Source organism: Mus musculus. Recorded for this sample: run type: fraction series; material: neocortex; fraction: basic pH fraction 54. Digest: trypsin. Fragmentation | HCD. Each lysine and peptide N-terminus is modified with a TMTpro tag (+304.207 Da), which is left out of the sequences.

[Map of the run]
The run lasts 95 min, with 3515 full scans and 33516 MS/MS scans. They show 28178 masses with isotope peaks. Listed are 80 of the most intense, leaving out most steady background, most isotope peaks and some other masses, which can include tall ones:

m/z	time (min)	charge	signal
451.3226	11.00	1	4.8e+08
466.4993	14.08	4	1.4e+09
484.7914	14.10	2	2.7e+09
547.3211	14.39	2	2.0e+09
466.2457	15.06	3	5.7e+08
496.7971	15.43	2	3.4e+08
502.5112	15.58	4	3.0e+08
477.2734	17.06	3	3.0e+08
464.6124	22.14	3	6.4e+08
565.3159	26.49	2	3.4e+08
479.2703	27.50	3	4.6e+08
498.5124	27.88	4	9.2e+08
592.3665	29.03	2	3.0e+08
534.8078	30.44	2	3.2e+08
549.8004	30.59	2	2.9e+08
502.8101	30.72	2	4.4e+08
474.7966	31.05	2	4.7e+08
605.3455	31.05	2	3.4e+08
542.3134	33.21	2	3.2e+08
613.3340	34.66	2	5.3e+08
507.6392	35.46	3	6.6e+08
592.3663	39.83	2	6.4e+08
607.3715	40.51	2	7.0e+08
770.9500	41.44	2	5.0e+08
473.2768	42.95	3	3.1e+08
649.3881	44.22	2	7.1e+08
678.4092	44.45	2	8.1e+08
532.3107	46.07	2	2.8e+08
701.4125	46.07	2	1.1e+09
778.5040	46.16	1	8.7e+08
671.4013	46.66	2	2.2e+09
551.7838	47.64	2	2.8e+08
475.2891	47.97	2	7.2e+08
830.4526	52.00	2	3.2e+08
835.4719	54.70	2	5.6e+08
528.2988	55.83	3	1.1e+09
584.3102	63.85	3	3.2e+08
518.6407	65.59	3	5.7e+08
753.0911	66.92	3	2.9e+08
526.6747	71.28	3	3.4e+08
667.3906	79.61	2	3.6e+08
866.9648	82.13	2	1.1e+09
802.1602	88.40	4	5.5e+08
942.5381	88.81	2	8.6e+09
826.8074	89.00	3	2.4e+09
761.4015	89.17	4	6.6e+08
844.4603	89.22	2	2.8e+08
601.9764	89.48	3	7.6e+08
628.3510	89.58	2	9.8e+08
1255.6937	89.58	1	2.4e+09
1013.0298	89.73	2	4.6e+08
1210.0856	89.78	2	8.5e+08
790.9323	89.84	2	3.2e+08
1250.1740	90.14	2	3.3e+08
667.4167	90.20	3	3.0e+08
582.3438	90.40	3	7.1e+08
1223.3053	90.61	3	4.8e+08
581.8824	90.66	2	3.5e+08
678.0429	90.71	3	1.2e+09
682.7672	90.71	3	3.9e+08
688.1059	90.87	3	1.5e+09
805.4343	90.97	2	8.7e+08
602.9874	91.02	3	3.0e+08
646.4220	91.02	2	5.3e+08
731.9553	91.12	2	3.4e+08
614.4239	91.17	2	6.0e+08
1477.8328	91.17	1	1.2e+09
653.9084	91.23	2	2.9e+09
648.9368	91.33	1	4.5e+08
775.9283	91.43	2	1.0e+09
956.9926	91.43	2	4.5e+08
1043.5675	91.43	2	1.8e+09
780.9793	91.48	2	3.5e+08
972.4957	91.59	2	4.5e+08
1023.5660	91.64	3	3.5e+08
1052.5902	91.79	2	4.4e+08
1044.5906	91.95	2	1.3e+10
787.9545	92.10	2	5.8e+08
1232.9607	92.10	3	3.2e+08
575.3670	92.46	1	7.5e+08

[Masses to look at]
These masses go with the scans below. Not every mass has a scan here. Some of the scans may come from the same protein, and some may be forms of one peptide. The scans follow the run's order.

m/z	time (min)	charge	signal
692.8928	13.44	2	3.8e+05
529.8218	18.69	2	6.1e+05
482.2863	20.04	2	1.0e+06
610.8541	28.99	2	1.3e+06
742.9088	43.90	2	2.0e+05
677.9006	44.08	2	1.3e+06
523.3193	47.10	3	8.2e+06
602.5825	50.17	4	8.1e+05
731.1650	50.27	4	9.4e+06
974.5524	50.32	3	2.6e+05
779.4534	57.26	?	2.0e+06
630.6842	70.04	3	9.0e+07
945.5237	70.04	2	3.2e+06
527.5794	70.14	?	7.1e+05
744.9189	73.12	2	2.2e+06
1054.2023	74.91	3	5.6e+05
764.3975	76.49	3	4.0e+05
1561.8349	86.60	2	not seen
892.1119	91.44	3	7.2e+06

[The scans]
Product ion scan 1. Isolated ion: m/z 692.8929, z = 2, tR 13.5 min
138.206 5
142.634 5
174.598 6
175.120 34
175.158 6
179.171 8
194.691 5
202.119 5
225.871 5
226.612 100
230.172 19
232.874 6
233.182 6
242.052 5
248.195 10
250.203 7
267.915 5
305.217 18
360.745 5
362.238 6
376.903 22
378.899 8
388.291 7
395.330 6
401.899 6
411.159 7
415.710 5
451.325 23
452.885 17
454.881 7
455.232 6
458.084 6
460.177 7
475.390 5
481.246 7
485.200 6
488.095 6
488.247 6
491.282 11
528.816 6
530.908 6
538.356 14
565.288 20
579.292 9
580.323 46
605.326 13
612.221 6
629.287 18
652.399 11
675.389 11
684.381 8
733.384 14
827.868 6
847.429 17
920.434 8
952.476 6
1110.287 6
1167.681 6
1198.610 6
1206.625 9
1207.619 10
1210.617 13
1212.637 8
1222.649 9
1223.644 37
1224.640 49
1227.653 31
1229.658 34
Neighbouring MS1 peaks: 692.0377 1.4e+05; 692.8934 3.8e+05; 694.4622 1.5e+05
Assignments: 451.325 y1+, 538.356 y2+, 652.399 y3+, 362.238 b1+, 491.282 b2+, 605.326 b3+, 733.384 b4+, 847.429 b5+, 684.381 prec-NH3++, 305.217 tag ion
Leading candidate: GENQNSK
Estimated confidence: 0.90
Source protein: Secretogranin-1 (Chgb, P16014)

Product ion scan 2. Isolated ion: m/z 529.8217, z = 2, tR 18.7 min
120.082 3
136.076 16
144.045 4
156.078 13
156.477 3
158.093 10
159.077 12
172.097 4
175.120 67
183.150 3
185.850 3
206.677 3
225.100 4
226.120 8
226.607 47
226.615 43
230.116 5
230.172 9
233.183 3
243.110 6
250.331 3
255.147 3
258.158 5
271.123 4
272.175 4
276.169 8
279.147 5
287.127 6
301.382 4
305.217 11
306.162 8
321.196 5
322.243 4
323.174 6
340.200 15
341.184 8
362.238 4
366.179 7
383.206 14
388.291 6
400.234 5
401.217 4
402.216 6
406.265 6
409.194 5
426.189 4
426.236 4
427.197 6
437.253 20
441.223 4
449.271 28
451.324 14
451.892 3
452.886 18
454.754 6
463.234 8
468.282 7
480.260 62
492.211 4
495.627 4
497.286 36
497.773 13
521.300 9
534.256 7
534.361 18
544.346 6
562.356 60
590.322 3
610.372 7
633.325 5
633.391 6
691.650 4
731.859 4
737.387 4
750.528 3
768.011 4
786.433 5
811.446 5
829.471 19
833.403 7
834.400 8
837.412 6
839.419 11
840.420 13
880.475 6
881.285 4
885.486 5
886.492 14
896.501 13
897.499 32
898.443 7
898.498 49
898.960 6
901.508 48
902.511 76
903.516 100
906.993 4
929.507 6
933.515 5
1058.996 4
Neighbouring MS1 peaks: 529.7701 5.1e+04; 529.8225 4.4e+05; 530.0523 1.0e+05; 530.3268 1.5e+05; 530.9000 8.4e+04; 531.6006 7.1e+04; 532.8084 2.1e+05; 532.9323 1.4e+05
Assignments: 175.120 y1+, 400.234 y3+, 497.286 y4+, 610.372 y5+, 362.238 b1+, 449.271 b2+, 562.356 b3+, 158.093 y1-NH3+, 383.206 y3-NH3+, 480.260 y4-NH3+, 340.200 y6-H2O++, 544.346 b3-H2O+, 534.361 a3+, 323.174 internal PPQ, 305.217 tag ion
Leading candidate: GSLPPQR
Estimated confidence: 0.95
Source protein: Ataxin-2-like protein (Atxn2l, Q7TQH0)

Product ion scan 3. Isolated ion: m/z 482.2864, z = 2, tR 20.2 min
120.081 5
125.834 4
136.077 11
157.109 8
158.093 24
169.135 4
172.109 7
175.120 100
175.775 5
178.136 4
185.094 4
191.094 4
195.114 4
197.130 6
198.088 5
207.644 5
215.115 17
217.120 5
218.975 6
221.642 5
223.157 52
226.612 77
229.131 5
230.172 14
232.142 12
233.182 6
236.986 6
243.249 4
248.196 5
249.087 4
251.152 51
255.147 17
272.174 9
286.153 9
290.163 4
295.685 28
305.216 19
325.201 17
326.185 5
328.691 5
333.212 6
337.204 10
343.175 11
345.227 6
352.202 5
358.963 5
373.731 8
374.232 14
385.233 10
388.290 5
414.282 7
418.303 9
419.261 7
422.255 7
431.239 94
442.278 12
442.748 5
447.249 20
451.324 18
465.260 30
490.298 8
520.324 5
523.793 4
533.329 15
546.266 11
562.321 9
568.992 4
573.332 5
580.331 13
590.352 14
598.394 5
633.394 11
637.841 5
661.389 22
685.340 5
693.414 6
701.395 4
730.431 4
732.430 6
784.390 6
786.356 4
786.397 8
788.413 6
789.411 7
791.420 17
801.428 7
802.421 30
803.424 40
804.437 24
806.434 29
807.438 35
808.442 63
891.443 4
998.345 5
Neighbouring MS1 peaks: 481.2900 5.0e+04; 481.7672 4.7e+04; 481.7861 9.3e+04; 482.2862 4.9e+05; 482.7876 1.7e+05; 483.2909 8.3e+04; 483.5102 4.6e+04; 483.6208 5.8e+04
Assignments: 175.120 y1+, 232.142 y2+, 431.239 y5+, 546.266 y6+, 418.303 b1+, 533.329 b2+, 590.352 b3+, 661.389 b4+, 732.430 b5+, 157.109 y1-H2O+, 158.093 y1-NH3+, 215.115 y2-NH3+, 286.153 y3-NH3+, 633.394 a4+, 305.216 tag ion
Leading candidate: LDGAAGR
Estimated confidence: 0.99
Source protein: RNA N(6)-adenosine-methyltransferase METTL16 (Mettl16, Q9CQG2)

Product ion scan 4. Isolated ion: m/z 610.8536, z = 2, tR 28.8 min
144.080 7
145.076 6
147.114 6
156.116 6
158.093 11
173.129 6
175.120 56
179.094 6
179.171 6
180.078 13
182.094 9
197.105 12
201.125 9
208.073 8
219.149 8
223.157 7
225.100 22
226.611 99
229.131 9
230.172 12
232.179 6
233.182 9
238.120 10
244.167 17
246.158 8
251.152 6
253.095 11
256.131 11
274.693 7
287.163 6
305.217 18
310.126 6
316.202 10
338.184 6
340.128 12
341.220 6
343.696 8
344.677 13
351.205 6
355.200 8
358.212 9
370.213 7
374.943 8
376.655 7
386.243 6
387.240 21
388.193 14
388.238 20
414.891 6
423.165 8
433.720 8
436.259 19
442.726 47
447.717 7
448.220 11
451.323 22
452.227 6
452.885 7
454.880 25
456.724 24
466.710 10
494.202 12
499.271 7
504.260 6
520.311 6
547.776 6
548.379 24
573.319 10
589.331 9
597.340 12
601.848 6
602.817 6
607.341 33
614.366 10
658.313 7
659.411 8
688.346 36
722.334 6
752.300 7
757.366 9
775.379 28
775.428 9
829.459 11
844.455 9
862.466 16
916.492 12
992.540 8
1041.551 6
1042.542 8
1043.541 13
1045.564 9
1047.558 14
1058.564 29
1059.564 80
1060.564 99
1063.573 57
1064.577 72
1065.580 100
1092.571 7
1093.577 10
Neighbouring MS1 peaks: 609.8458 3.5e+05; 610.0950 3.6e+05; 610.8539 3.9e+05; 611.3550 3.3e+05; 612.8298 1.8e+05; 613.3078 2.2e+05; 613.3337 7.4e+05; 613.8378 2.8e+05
Assignments: 175.120 y1+, 246.158 y2+, 614.366 y6+, 351.205 y7++, 829.459 y9+, 520.311 b3+, 607.341 b4+, 775.428 b6+, 862.466 b7+, 158.093 y1-NH3+, 229.131 y2-NH3+, 597.340 y6-NH3+, 589.331 b4-H2O+, 844.455 b7-H2O+, 601.848 prec-H2O++, 305.217 tag ion
Leading candidate: SGASPASLAR
Estimated confidence: 0.90
Source protein: TOX high mobility group box family member 2 (Tox2, A2A472)

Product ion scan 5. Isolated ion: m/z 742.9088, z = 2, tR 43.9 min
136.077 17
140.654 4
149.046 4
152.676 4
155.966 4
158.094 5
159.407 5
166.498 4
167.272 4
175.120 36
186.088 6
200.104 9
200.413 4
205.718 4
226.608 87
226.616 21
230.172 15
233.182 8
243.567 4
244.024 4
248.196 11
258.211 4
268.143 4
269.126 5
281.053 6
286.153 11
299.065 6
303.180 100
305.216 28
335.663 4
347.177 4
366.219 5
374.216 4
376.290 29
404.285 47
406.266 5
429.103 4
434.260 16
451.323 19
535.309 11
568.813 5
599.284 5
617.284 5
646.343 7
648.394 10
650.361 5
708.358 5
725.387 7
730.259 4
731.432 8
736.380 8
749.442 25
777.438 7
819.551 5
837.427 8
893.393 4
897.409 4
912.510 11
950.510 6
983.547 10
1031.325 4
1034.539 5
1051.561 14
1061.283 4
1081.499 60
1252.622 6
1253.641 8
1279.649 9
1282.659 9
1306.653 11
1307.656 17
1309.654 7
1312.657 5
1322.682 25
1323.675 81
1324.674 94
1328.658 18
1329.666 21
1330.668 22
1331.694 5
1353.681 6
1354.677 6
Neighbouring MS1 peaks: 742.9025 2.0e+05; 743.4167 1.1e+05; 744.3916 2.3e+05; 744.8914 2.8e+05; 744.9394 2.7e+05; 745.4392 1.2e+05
Assignments: 175.120 y1+, 303.180 y2+, 374.216 y3+, 736.380 y6+, 837.427 y7+, 950.510 y8+, 1051.561 y9+, 434.260 b1+, 535.309 b2+, 648.394 b3+, 749.442 b4+, 912.510 b5+, 983.547 b6+, 158.094 y1-NH3+, 286.153 y2-NH3+, 1034.539 y9-NH3+, 731.432 b4-H2O+, 406.266 a1+, 136.077 imm(Y), 305.216 tag ion
Leading candidate: ETLTYAQAQR
Estimated confidence: 0.99
Source protein: Bromodomain and PHD finger-containing protein 3 (Brpf3, B2KF05) (or a close relative)

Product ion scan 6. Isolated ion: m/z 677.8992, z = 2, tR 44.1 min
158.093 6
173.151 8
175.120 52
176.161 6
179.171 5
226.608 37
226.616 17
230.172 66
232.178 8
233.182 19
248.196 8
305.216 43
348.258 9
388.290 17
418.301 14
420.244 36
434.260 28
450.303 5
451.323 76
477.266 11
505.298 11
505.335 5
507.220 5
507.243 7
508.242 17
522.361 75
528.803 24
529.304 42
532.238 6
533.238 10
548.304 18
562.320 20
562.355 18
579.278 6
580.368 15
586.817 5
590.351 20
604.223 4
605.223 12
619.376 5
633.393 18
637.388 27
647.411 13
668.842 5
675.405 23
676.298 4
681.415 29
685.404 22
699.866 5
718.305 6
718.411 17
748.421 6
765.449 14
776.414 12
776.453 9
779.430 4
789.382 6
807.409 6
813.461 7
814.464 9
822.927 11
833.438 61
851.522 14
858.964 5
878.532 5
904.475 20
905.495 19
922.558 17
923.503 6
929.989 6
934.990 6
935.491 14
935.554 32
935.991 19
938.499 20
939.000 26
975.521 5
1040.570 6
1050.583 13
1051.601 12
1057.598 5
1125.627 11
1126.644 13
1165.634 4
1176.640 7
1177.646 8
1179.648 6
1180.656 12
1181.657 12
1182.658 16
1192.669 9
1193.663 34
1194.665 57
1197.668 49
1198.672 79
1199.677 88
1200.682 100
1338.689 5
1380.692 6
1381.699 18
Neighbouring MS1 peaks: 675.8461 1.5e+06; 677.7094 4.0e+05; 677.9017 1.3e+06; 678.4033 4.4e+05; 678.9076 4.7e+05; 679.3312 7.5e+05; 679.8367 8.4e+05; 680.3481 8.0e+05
Assignments: 451.323 y1+, 522.361 y2+, 637.388 y3+, 765.449 y4+, 878.532 y5+, 935.554 y6+, 420.244 b1+, 477.266 b2+, 590.351 b3+, 718.411 b4+, 833.438 b5+, 904.475 b6+, 505.335 y2-NH3+, 619.376 y3-H2O+, 748.421 y4-NH3+, 562.355 a3+, 305.216 tag ion
Leading candidate: DGLQDAK
Estimated confidence: 0.99
Source protein: Choline/ethanolamine kinase (Chkb, O55229)
Apparently also in the isolation window: EAGITEK/2 at m/z 678.41, with 505.298 b2+, 562.320 b3+, 580.368 y2+, 675.405 b4+, 681.415 y3+, 776.453 b5+, 851.522 y5+, 905.495 b6+, 922.558 y6+

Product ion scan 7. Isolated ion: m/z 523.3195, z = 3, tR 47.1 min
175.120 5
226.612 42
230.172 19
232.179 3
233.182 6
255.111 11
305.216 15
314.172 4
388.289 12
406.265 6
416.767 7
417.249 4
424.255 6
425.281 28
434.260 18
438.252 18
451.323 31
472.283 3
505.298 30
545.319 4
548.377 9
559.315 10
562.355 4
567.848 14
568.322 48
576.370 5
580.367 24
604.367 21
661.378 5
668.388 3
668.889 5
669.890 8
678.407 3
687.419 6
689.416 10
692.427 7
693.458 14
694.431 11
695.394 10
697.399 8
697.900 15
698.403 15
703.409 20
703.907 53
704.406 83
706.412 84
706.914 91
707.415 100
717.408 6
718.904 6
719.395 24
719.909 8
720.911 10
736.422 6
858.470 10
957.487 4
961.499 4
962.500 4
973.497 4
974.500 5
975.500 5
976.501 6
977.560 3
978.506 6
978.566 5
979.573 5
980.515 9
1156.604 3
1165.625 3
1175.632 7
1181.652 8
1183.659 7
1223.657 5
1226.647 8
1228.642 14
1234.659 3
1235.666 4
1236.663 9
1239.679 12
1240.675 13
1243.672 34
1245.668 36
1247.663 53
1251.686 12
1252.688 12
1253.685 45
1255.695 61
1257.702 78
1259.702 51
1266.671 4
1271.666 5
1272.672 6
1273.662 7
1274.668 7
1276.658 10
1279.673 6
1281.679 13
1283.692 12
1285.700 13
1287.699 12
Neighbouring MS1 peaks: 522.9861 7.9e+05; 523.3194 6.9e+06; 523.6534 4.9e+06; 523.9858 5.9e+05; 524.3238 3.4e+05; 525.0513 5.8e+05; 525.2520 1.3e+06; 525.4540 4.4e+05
Assignments: 451.323 y1+, 580.367 y2+, 693.458 y3+, 425.281 y4++, 567.848 y7++, 434.260 b1+, 505.298 b2+, 604.367 b3+, 719.395 b4+, 438.252 b5++, 559.315 b7++, 562.355 y2-H2O+, 416.767 y4-NH3++, 858.470 b5-NH3+, 406.265 a1+, 576.370 a3+, 305.216 tag ion
Leading candidate: EAVDRLEK
Estimated confidence: 0.99
Source protein: Glutamyl-tRNA(Gln) amidotransferase subunit C, mitochondrial (Gatc, Q8CBY0)

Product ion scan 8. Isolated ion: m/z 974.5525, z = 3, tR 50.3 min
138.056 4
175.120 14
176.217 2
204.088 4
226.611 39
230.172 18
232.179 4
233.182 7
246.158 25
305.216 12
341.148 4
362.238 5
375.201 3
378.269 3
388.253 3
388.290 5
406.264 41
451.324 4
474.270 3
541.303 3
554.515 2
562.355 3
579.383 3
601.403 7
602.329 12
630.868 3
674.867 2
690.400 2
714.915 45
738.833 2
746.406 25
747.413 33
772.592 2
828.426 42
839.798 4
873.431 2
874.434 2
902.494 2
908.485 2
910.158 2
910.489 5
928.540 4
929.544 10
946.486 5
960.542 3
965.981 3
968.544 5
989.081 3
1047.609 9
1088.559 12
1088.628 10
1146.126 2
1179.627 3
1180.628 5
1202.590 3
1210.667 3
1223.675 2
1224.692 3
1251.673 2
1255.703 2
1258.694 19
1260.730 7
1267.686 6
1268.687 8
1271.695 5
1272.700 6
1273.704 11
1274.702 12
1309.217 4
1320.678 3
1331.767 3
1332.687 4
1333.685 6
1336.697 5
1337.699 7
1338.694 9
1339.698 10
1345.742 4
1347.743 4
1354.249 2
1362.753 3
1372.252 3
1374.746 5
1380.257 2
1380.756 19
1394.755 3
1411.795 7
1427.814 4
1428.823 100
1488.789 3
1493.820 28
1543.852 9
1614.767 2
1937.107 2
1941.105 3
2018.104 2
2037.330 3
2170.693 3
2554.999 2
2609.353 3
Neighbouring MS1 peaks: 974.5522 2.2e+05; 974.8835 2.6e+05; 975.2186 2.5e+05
Assignments: 175.120 y1+, 246.158 y2+, 375.201 y3+, 474.270 y4+, 602.329 y5+, 828.426 y7+, 1260.730 y8+, 630.868 y8++, 1331.767 y9+, 1428.823 y10+, 714.915 y10++, 1543.852 y11+, 1088.628 y14++, 1146.126 y15++, 1258.694 y17++, 406.264 b1+, 746.406 b4+, 946.486 b6+, 1493.820 b8+, 747.413 b8++, 1047.609 b11++, 1224.692 b14++, 1411.795 y10-NH3+, 378.269 a1+, 968.544 prec-H2O+++, 341.148 internal PQD, 562.355 internal EK, 601.403 internal PAK, 305.216 tag ion
Leading candidate: TPQDAEKDPAKPEQVEAR
Estimated confidence: 0.99
Source protein: Perilipin-3 (Plin3, Q9DBG5)

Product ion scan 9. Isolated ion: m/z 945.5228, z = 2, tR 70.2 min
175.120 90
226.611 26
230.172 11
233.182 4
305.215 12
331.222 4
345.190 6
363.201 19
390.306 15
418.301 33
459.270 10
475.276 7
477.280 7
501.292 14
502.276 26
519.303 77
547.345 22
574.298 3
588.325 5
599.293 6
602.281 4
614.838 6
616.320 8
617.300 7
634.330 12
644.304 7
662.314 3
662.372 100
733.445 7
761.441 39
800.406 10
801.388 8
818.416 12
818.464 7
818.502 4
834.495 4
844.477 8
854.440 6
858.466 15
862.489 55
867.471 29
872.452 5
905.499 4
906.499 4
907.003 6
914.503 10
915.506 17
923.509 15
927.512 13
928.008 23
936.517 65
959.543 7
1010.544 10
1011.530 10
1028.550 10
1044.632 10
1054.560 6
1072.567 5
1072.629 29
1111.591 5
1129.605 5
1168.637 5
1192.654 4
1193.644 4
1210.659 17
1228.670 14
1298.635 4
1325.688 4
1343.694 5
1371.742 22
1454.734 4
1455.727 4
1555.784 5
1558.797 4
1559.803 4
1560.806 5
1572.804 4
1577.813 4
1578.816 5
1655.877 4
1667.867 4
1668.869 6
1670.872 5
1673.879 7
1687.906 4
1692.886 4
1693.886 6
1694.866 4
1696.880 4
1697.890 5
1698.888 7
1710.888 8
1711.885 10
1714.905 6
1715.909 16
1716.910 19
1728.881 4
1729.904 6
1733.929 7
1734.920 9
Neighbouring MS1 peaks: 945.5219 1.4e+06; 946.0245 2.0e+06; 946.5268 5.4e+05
Assignments: 175.120 y1+, 331.222 y2+, 519.303 y4+, 634.330 y5+, 818.416 y7+, 1028.550 y9+, 1129.605 y10+, 1228.670 y11+, 614.838 y11++, 1343.694 y12+, 418.301 b1+, 547.345 b2+, 662.372 b3+, 761.441 b4+, 862.489 b5+, 959.543 b6+, 1072.629 b7+, 1371.742 b10+, 1715.909 b13+, 858.466 b13++, 501.292 y4-H2O+, 502.276 y4-NH3+, 616.320 y5-H2O+, 617.300 y5-NH3+, 800.406 y7-H2O+, 801.388 y7-NH3+, 1010.544 y9-H2O+, 1011.530 y9-NH3+, 1111.591 y10-H2O+, 1210.659 y11-H2O+, 1325.688 y12-H2O+, 1454.734 y13-H2O+, 1455.727 y13-NH3+, 844.477 b5-H2O+, 1698.888 b13-NH3+, 390.306 a1+, 733.445 a4+, 834.495 a5+, 1044.632 a7+, 936.517 prec-H2O++, 345.190 internal STR, 644.304 internal PSDSTR, 305.215 tag ion, 1716.910 b13+ isotope
Leading candidate: IEDVTPIPSDSTRR
Estimated confidence: 0.99
Source protein: Small ribosomal subunit protein uS11 (Rps14, P62264)

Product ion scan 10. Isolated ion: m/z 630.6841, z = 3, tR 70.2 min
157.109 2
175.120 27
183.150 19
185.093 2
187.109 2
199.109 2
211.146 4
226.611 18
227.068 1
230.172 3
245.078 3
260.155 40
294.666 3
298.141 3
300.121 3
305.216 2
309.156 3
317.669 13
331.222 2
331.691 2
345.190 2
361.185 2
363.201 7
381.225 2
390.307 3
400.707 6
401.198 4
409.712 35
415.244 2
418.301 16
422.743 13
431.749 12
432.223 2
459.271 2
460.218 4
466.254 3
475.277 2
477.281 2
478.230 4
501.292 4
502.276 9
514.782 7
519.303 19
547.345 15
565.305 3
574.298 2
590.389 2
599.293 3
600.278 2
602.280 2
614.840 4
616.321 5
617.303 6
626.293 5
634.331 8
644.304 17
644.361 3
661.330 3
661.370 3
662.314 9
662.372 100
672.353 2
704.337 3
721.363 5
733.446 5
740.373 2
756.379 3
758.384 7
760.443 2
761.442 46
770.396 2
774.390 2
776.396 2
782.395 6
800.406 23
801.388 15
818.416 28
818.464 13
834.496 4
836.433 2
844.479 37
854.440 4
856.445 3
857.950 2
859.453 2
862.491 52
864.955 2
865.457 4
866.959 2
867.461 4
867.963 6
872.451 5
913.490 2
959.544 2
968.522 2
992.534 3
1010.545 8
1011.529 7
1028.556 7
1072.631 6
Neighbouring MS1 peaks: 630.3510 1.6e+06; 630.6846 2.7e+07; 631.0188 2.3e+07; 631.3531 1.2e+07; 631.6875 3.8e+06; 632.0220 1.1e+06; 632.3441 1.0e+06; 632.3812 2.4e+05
The same neutral mass as scan 9, in a different charge state and at about the same time. Recurring here: scan 9's b7+, y1+, y2+, y4+, y5+, y7+, y9+ and y11++.
Assignments: 175.120 y1+, 331.222 y2+, 519.303 y4+, 260.155 y4++, 634.331 y5+, 317.669 y5++, 721.363 y6+, 361.185 y6++, 818.416 y7+, 409.712 y7++, 466.254 y8++, 1028.556 y9+, 514.782 y9++, 565.305 y10++, 614.840 y11++, 672.353 y12++, 418.301 b1+, 547.345 b2+, 662.372 b3+, 761.442 b4+, 862.491 b5+, 959.544 b6+, 1072.631 b7+, 157.109 y1-H2O+, 415.244 y3-NH3+, 501.292 y4-H2O+, 502.276 y4-NH3+, 616.321 y5-H2O+, 617.303 y5-NH3+, 309.156 y5-NH3++, 704.337 y6-NH3+, 800.406 y7-H2O+, 801.388 y7-NH3+, 400.707 y7-H2O++, 401.198 y7-NH3++, 913.490 y8-H2O+, 1010.545 y9-H2O+, 1011.529 y9-NH3+, 644.361 b3-H2O+, 844.479 b5-H2O+, 390.307 a1+, 733.446 a4+, 834.496 a5+, 183.150 internal PI-CO, 185.093 internal PS, 199.109 internal TP, 211.146 internal PI, 227.068 internal ED-H2O, 245.078 internal ED, 300.121 internal PSD, 345.190 internal STR, 460.218 internal DSTR, 644.304 internal PSDSTR, 305.216 tag ion
Leading candidate: IEDVTPIPSDSTRR
Estimated confidence: 0.99
Source protein: Small ribosomal subunit protein uS11 (Rps14, P62264)

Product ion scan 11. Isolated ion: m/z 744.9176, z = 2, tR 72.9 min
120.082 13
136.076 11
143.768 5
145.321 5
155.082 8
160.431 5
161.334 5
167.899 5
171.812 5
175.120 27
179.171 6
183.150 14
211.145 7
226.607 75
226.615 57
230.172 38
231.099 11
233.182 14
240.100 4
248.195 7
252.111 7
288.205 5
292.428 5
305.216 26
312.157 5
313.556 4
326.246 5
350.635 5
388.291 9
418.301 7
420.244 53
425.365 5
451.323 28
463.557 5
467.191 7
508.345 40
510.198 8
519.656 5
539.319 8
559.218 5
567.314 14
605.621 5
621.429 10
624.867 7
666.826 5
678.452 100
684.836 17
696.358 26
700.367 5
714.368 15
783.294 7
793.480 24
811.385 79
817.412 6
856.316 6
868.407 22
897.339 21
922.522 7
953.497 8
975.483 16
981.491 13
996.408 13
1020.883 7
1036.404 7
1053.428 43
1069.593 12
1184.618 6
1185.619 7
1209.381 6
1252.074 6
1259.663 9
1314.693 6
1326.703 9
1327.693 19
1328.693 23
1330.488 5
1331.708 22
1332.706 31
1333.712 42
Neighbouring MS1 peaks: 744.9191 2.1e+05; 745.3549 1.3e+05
Assignments: 451.323 y1+, 508.345 y2+, 621.429 y3+, 678.452 y4+, 793.480 y5+, 922.522 y6+, 1069.593 y7+, 420.244 b1+, 567.314 b2+, 696.358 b3+, 811.385 b4+, 868.407 b5+, 981.491 b6+, 539.319 a2+, 953.497 a6+, 120.082 imm(F), 305.216 tag ion
Leading candidate: DFEDGIGK
Estimated confidence: 0.99
Source protein: Carnitine O-palmitoyltransferase 2, mitochondrial (Cpt2, Q3UDA8)

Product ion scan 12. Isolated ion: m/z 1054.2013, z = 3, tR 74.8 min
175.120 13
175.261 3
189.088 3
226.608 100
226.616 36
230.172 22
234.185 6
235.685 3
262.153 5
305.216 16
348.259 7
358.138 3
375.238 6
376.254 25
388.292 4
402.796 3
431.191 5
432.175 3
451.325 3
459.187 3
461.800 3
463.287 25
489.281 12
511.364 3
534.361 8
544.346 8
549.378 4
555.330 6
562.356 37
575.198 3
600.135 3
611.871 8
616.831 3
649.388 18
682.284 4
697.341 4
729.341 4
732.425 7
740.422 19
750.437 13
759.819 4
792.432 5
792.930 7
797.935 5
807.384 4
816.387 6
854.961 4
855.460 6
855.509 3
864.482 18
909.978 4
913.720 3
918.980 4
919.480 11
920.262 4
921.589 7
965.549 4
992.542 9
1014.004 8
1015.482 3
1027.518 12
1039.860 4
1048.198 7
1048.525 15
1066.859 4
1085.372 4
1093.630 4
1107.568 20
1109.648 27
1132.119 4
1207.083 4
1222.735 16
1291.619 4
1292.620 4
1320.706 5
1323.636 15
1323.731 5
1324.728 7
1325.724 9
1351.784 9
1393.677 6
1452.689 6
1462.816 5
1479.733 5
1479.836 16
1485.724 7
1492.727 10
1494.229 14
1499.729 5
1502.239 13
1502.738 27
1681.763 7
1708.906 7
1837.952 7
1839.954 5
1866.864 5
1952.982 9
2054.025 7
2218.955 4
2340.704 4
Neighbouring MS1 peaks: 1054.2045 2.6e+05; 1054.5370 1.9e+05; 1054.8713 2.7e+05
Assignments: 175.120 y1+, 262.153 y2+, 375.238 y3+, 489.281 y4+, 921.589 y5+, 1109.648 y7+, 555.330 y7++, 1222.735 y8+, 611.871 y8++, 1351.784 y9+, 1479.836 y10+, 740.422 y10++, 797.935 y11++, 1708.906 y12+, 854.961 y12++, 1837.952 y13+, 919.480 y13++, 1952.982 y14+, 2054.025 y15+, 1027.518 y15++, 376.254 b1+, 463.287 b2+, 562.356 b3+, 649.388 b4+, 750.437 b5+, 864.482 b6+, 992.542 b7+, 1107.568 b8+, 1323.636 b10+, 1452.689 b11+, 1681.763 b13+, 1393.677 b20++, 1462.816 y10-NH3+, 1291.619 y20-NH3++, 544.346 b3-H2O+, 732.425 b5-H2O+, 348.259 a1+, 534.361 a3+, 1048.198 prec-H2O+++, 1048.525 prec-NH3+++, 189.088 internal ST, 358.138 internal NQD, 431.191 internal STNQ, 459.187 internal TNQD, 305.216 tag ion, 855.460 y12++ isotope
Leading candidate: ASVSTNQDTDENDQELGMKNLSR
Estimated confidence: 0.99
Source protein: 182 kDa tankyrase-1-binding protein (Tnks1bp1, P58871)

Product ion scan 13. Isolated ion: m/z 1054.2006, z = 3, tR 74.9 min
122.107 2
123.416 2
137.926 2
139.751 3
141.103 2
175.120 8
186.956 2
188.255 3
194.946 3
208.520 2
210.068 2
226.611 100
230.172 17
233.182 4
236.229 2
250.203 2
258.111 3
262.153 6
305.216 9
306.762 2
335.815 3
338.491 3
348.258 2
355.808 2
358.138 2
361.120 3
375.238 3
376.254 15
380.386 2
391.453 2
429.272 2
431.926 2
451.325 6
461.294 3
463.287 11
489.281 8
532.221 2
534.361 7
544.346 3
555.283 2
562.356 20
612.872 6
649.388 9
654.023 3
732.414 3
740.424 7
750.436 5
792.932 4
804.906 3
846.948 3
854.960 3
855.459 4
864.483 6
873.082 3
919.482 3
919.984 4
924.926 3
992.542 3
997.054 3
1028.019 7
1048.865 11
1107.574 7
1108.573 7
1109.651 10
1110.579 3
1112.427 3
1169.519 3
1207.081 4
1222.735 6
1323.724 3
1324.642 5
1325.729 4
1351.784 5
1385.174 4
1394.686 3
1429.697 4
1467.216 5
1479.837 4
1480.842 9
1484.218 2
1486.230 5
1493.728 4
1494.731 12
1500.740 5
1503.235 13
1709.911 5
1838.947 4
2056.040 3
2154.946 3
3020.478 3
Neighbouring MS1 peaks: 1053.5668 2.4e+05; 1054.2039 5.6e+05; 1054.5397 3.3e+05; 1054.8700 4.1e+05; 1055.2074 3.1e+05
The same precursor as scan 12 and at about the same time. The peaks in common include that scan's y4+, y7+, y8+, y9+, y10+, y10++, y12++ and y13++.
Assignments: 175.120 y1+, 262.153 y2+, 375.238 y3+, 489.281 y4+, 461.294 y5++, 1109.651 y7+, 1222.735 y8+, 1351.784 y9+, 1479.837 y10+, 740.424 y10++, 854.960 y12++, 919.482 y13++, 376.254 b1+, 463.287 b2+, 562.356 b3+, 649.388 b4+, 750.436 b5+, 864.483 b6+, 992.542 b7+, 1107.574 b8+, 544.346 b3-H2O+, 1385.174 b20-NH3++, 348.258 a1+, 534.361 a3+, 358.138 internal NQD, 305.216 tag ion, 855.459 y12++ isotope, 919.984 y13++ isotope, 1108.573 b8+ isotope
Leading candidate: ASVSTNQDTDENDQELGMKNLSR
Estimated confidence: 0.99
Source protein: 182 kDa tankyrase-1-binding protein (Tnks1bp1, P58871)

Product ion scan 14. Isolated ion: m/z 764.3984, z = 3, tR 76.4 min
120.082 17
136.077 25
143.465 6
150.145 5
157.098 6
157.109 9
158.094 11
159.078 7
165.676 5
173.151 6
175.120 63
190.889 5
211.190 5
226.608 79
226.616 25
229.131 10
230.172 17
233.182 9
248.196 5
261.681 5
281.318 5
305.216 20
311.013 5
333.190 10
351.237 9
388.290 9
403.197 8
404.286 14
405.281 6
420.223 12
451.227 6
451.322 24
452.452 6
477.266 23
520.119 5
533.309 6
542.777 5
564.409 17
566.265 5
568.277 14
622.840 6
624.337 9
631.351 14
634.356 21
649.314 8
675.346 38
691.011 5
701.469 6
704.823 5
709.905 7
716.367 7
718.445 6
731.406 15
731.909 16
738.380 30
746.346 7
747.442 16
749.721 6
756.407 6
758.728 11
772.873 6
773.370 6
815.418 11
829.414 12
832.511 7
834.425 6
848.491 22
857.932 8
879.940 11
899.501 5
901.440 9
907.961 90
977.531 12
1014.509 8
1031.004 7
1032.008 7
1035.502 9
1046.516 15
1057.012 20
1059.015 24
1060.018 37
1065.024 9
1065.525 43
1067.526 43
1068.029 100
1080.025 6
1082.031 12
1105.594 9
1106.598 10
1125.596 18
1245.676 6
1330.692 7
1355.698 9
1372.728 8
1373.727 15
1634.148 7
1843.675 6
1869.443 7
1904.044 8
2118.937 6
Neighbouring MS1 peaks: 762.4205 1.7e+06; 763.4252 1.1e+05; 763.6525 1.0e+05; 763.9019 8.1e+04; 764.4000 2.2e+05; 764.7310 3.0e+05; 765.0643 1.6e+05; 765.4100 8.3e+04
Assignments: 175.120 y1+, 333.190 y3+, 420.223 y4+, 533.309 y5+, 634.356 y6+, 747.442 y7+, 848.491 y8+, 977.531 y9+, 1105.594 y10+, 631.351 y11++, 834.425 y14++, 907.961 y15++, 477.266 b2+, 624.337 b3+, 738.380 b4+, 901.440 b5+, 772.873 b10++, 829.414 b11++, 879.940 b12++, 157.109 y1-H2O+, 158.094 y1-NH3+, 229.131 y2-NH3+, 403.197 y4-NH3+, 622.840 y11-NH3++, 1372.728 y12-H2O+, 649.314 b8-NH3++, 1014.509 b15-H2O++, 758.728 prec-NH3+++, 120.082 imm(F), 136.077 imm(Y), 305.216 tag ion, 773.370 b10++ isotope, 1106.598 y10+ isotope
Leading candidate: GDFNYERQETLTISSAR
Estimated confidence: 0.99
Source protein: Mast/stem cell growth factor receptor Kit (Kit, P05532)

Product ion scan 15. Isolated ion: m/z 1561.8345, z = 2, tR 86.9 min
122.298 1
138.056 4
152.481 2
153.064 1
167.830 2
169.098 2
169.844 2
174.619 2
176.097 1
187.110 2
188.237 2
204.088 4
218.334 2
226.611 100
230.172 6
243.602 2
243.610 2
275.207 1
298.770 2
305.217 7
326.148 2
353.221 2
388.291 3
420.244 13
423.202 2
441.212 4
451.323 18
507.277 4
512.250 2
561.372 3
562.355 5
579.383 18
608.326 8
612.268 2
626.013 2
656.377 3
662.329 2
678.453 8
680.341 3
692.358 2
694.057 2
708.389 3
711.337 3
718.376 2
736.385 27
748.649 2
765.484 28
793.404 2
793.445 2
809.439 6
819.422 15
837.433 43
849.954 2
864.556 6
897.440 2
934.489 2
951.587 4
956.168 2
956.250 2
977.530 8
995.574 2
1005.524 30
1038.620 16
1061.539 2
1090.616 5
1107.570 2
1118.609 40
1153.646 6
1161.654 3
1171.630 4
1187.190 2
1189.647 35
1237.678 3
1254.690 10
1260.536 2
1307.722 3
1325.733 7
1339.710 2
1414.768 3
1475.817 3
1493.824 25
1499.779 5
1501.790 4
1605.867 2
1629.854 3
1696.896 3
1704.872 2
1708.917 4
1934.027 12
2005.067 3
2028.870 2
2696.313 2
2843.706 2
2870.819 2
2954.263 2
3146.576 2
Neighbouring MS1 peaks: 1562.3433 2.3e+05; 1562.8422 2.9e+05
Assignments: 451.323 y1+, 579.383 y2+, 678.453 y3+, 765.484 y4+, 864.556 y5+, 951.587 y6+, 1038.620 y7+, 1153.646 y8+, 1254.690 y9+, 1325.733 y10+, 1493.824 y12+, 1708.917 y14+, 1934.027 y16+, 2005.067 y17+, 420.244 b1+, 507.277 b2+, 608.326 b3+, 736.385 b4+, 837.433 b5+, 934.489 b6+, 1005.524 b7+, 1118.609 b8+, 1189.647 b9+, 1414.768 b11+, 1501.790 b12+, 1629.854 b13+, 561.372 y2-H2O+, 562.355 y2-NH3+, 1237.678 y9-NH3+, 1307.722 y10-H2O+, 1475.817 y12-H2O+, 718.376 b4-H2O+, 819.422 b5-H2O+, 1171.630 b9-H2O+, 708.389 a4+, 809.439 a5+, 977.530 a7+, 1090.616 a8+, 1161.654 a9+, 169.098 internal PA, 187.110 internal SV, 353.221 internal PAIA, 441.212 internal PQSQ, 305.217 tag ion
Leading candidate: DSTQTPAIAPQSQPAATDSSVSVQK
Estimated confidence: 0.99
Source protein: Carnitine O-palmitoyltransferase 2, mitochondrial (Cpt2, Q3UDA8)

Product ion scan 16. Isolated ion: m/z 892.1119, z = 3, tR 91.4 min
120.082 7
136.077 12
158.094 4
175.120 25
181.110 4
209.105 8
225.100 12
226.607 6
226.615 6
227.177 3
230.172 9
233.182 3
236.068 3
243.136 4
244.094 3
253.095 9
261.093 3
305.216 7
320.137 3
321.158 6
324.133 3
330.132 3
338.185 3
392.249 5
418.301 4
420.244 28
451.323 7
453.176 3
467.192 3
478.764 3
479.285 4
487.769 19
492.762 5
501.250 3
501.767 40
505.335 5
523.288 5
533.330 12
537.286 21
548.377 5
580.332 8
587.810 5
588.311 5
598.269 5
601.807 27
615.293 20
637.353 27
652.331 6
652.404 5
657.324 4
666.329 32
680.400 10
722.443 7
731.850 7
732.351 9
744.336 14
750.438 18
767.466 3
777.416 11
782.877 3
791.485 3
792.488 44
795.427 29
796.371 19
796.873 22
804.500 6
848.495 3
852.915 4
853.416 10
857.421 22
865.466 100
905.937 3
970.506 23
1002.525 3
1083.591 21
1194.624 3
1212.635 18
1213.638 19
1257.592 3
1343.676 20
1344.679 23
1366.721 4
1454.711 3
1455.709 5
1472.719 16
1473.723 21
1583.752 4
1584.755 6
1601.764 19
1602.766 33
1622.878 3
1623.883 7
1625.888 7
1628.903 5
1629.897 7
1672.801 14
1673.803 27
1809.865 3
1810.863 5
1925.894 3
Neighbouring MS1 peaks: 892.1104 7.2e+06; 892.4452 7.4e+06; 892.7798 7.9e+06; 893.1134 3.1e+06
Assignments: 175.120 y1+, 338.185 y2+, 501.250 y3+, 615.293 y4+, 744.336 y5+, 857.421 y6+, 970.506 y7+, 1083.591 y8+, 1212.635 y9+, 1343.676 y10+, 1472.719 y11+, 1601.764 y12+, 1672.801 y13+, 1809.865 y14+, 392.249 b1+, 479.285 b2+, 580.332 b3+, 637.353 b4+, 750.438 b5+, 865.466 b6+, 1002.525 b7+, 501.767 b7++, 537.286 b8++, 601.807 b9++, 666.329 b10++, 731.850 b11++, 796.371 b12++, 852.915 b13++, 158.094 y1-NH3+, 321.158 y2-NH3+, 598.269 y4-NH3+, 1194.624 y9-H2O+, 1454.711 y11-H2O+, 1583.752 y12-H2O+, 492.762 b7-H2O++, 657.324 b10-H2O++, 722.443 a5+, 181.110 internal HA-CO, 209.105 internal HA, 225.100 internal DH-CO, 227.177 internal LL, 243.136 internal EL, 244.094 internal EN, 253.095 internal DH, 261.093 internal EM, 324.133 internal DHA, 330.132 internal AEE, 453.176 internal DHAE, 467.192 internal HAEE, 136.077 imm(Y), 305.216 tag ion, 732.351 b11++ isotope, 796.873 b12++ isotope, 1213.638 y9+ isotope, 1344.679 y10+ isotope, 1455.709 y11-H2O+ isotope, 1473.723 y11+ isotope, 1584.755 y12-H2O+ isotope, 1602.766 y12+ isotope, 1673.803 y13+ isotope, 1810.863 y14+ isotope
Leading candidate: SSTGIDHAEEMELLLENYYR
Estimated confidence: 0.99
Source protein: Magnesium transporter MRS2 homolog, mitochondrial (Mrs2, Q5NCE8)

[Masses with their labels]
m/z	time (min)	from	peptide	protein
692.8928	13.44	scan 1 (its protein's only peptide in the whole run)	GENQNSK	Chgb (rests on one peptide)
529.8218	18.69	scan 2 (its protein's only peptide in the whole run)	GSLPPQR	Atxn2l (rests on one peptide)
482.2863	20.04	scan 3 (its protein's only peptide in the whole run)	LDGAAGR	Mettl16 (rests on one peptide)
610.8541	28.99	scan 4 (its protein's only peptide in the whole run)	SGASPASLAR	Tox2 (rests on one peptide)
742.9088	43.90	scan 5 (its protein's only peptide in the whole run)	ETLTYAQAQR	Brpf3 (or a close relative) (rests on one peptide)
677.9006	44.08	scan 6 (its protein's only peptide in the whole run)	DGLQDAK	Chkb (rests on one peptide)
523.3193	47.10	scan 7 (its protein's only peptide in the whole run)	EAVDRLEK	Gatc (rests on one peptide)
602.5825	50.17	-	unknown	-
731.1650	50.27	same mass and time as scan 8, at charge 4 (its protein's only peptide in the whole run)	TPQDAEKDPAKPEQVEAR	Plin3 (rests on one peptide)
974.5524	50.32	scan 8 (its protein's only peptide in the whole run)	TPQDAEKDPAKPEQVEAR	Plin3 (rests on one peptide)
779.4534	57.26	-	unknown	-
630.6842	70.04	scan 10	IEDVTPIPSDSTRR	Rps14
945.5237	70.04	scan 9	IEDVTPIPSDSTRR	Rps14
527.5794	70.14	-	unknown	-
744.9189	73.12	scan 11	DFEDGIGK	Cpt2
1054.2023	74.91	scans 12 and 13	ASVSTNQDTDENDQELGMKNLSR	Tnks1bp1
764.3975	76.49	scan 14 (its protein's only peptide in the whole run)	GDFNYERQETLTISSAR	Kit (rests on one peptide)
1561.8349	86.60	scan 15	DSTQTPAIAPQSQPAATDSSVSVQK	Cpt2
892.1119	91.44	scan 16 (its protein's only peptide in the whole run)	SSTGIDHAEEMELLLENYYR	Mrs2 (rests on one peptide)

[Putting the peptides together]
- Scans 11 and 15: 2 peptides of Carnitine O-palmitoyltransferase 2, mitochondrial (Cpt2, Q3UDA8). These scans cover residues 86-93 and 390-414 of its 658 residues.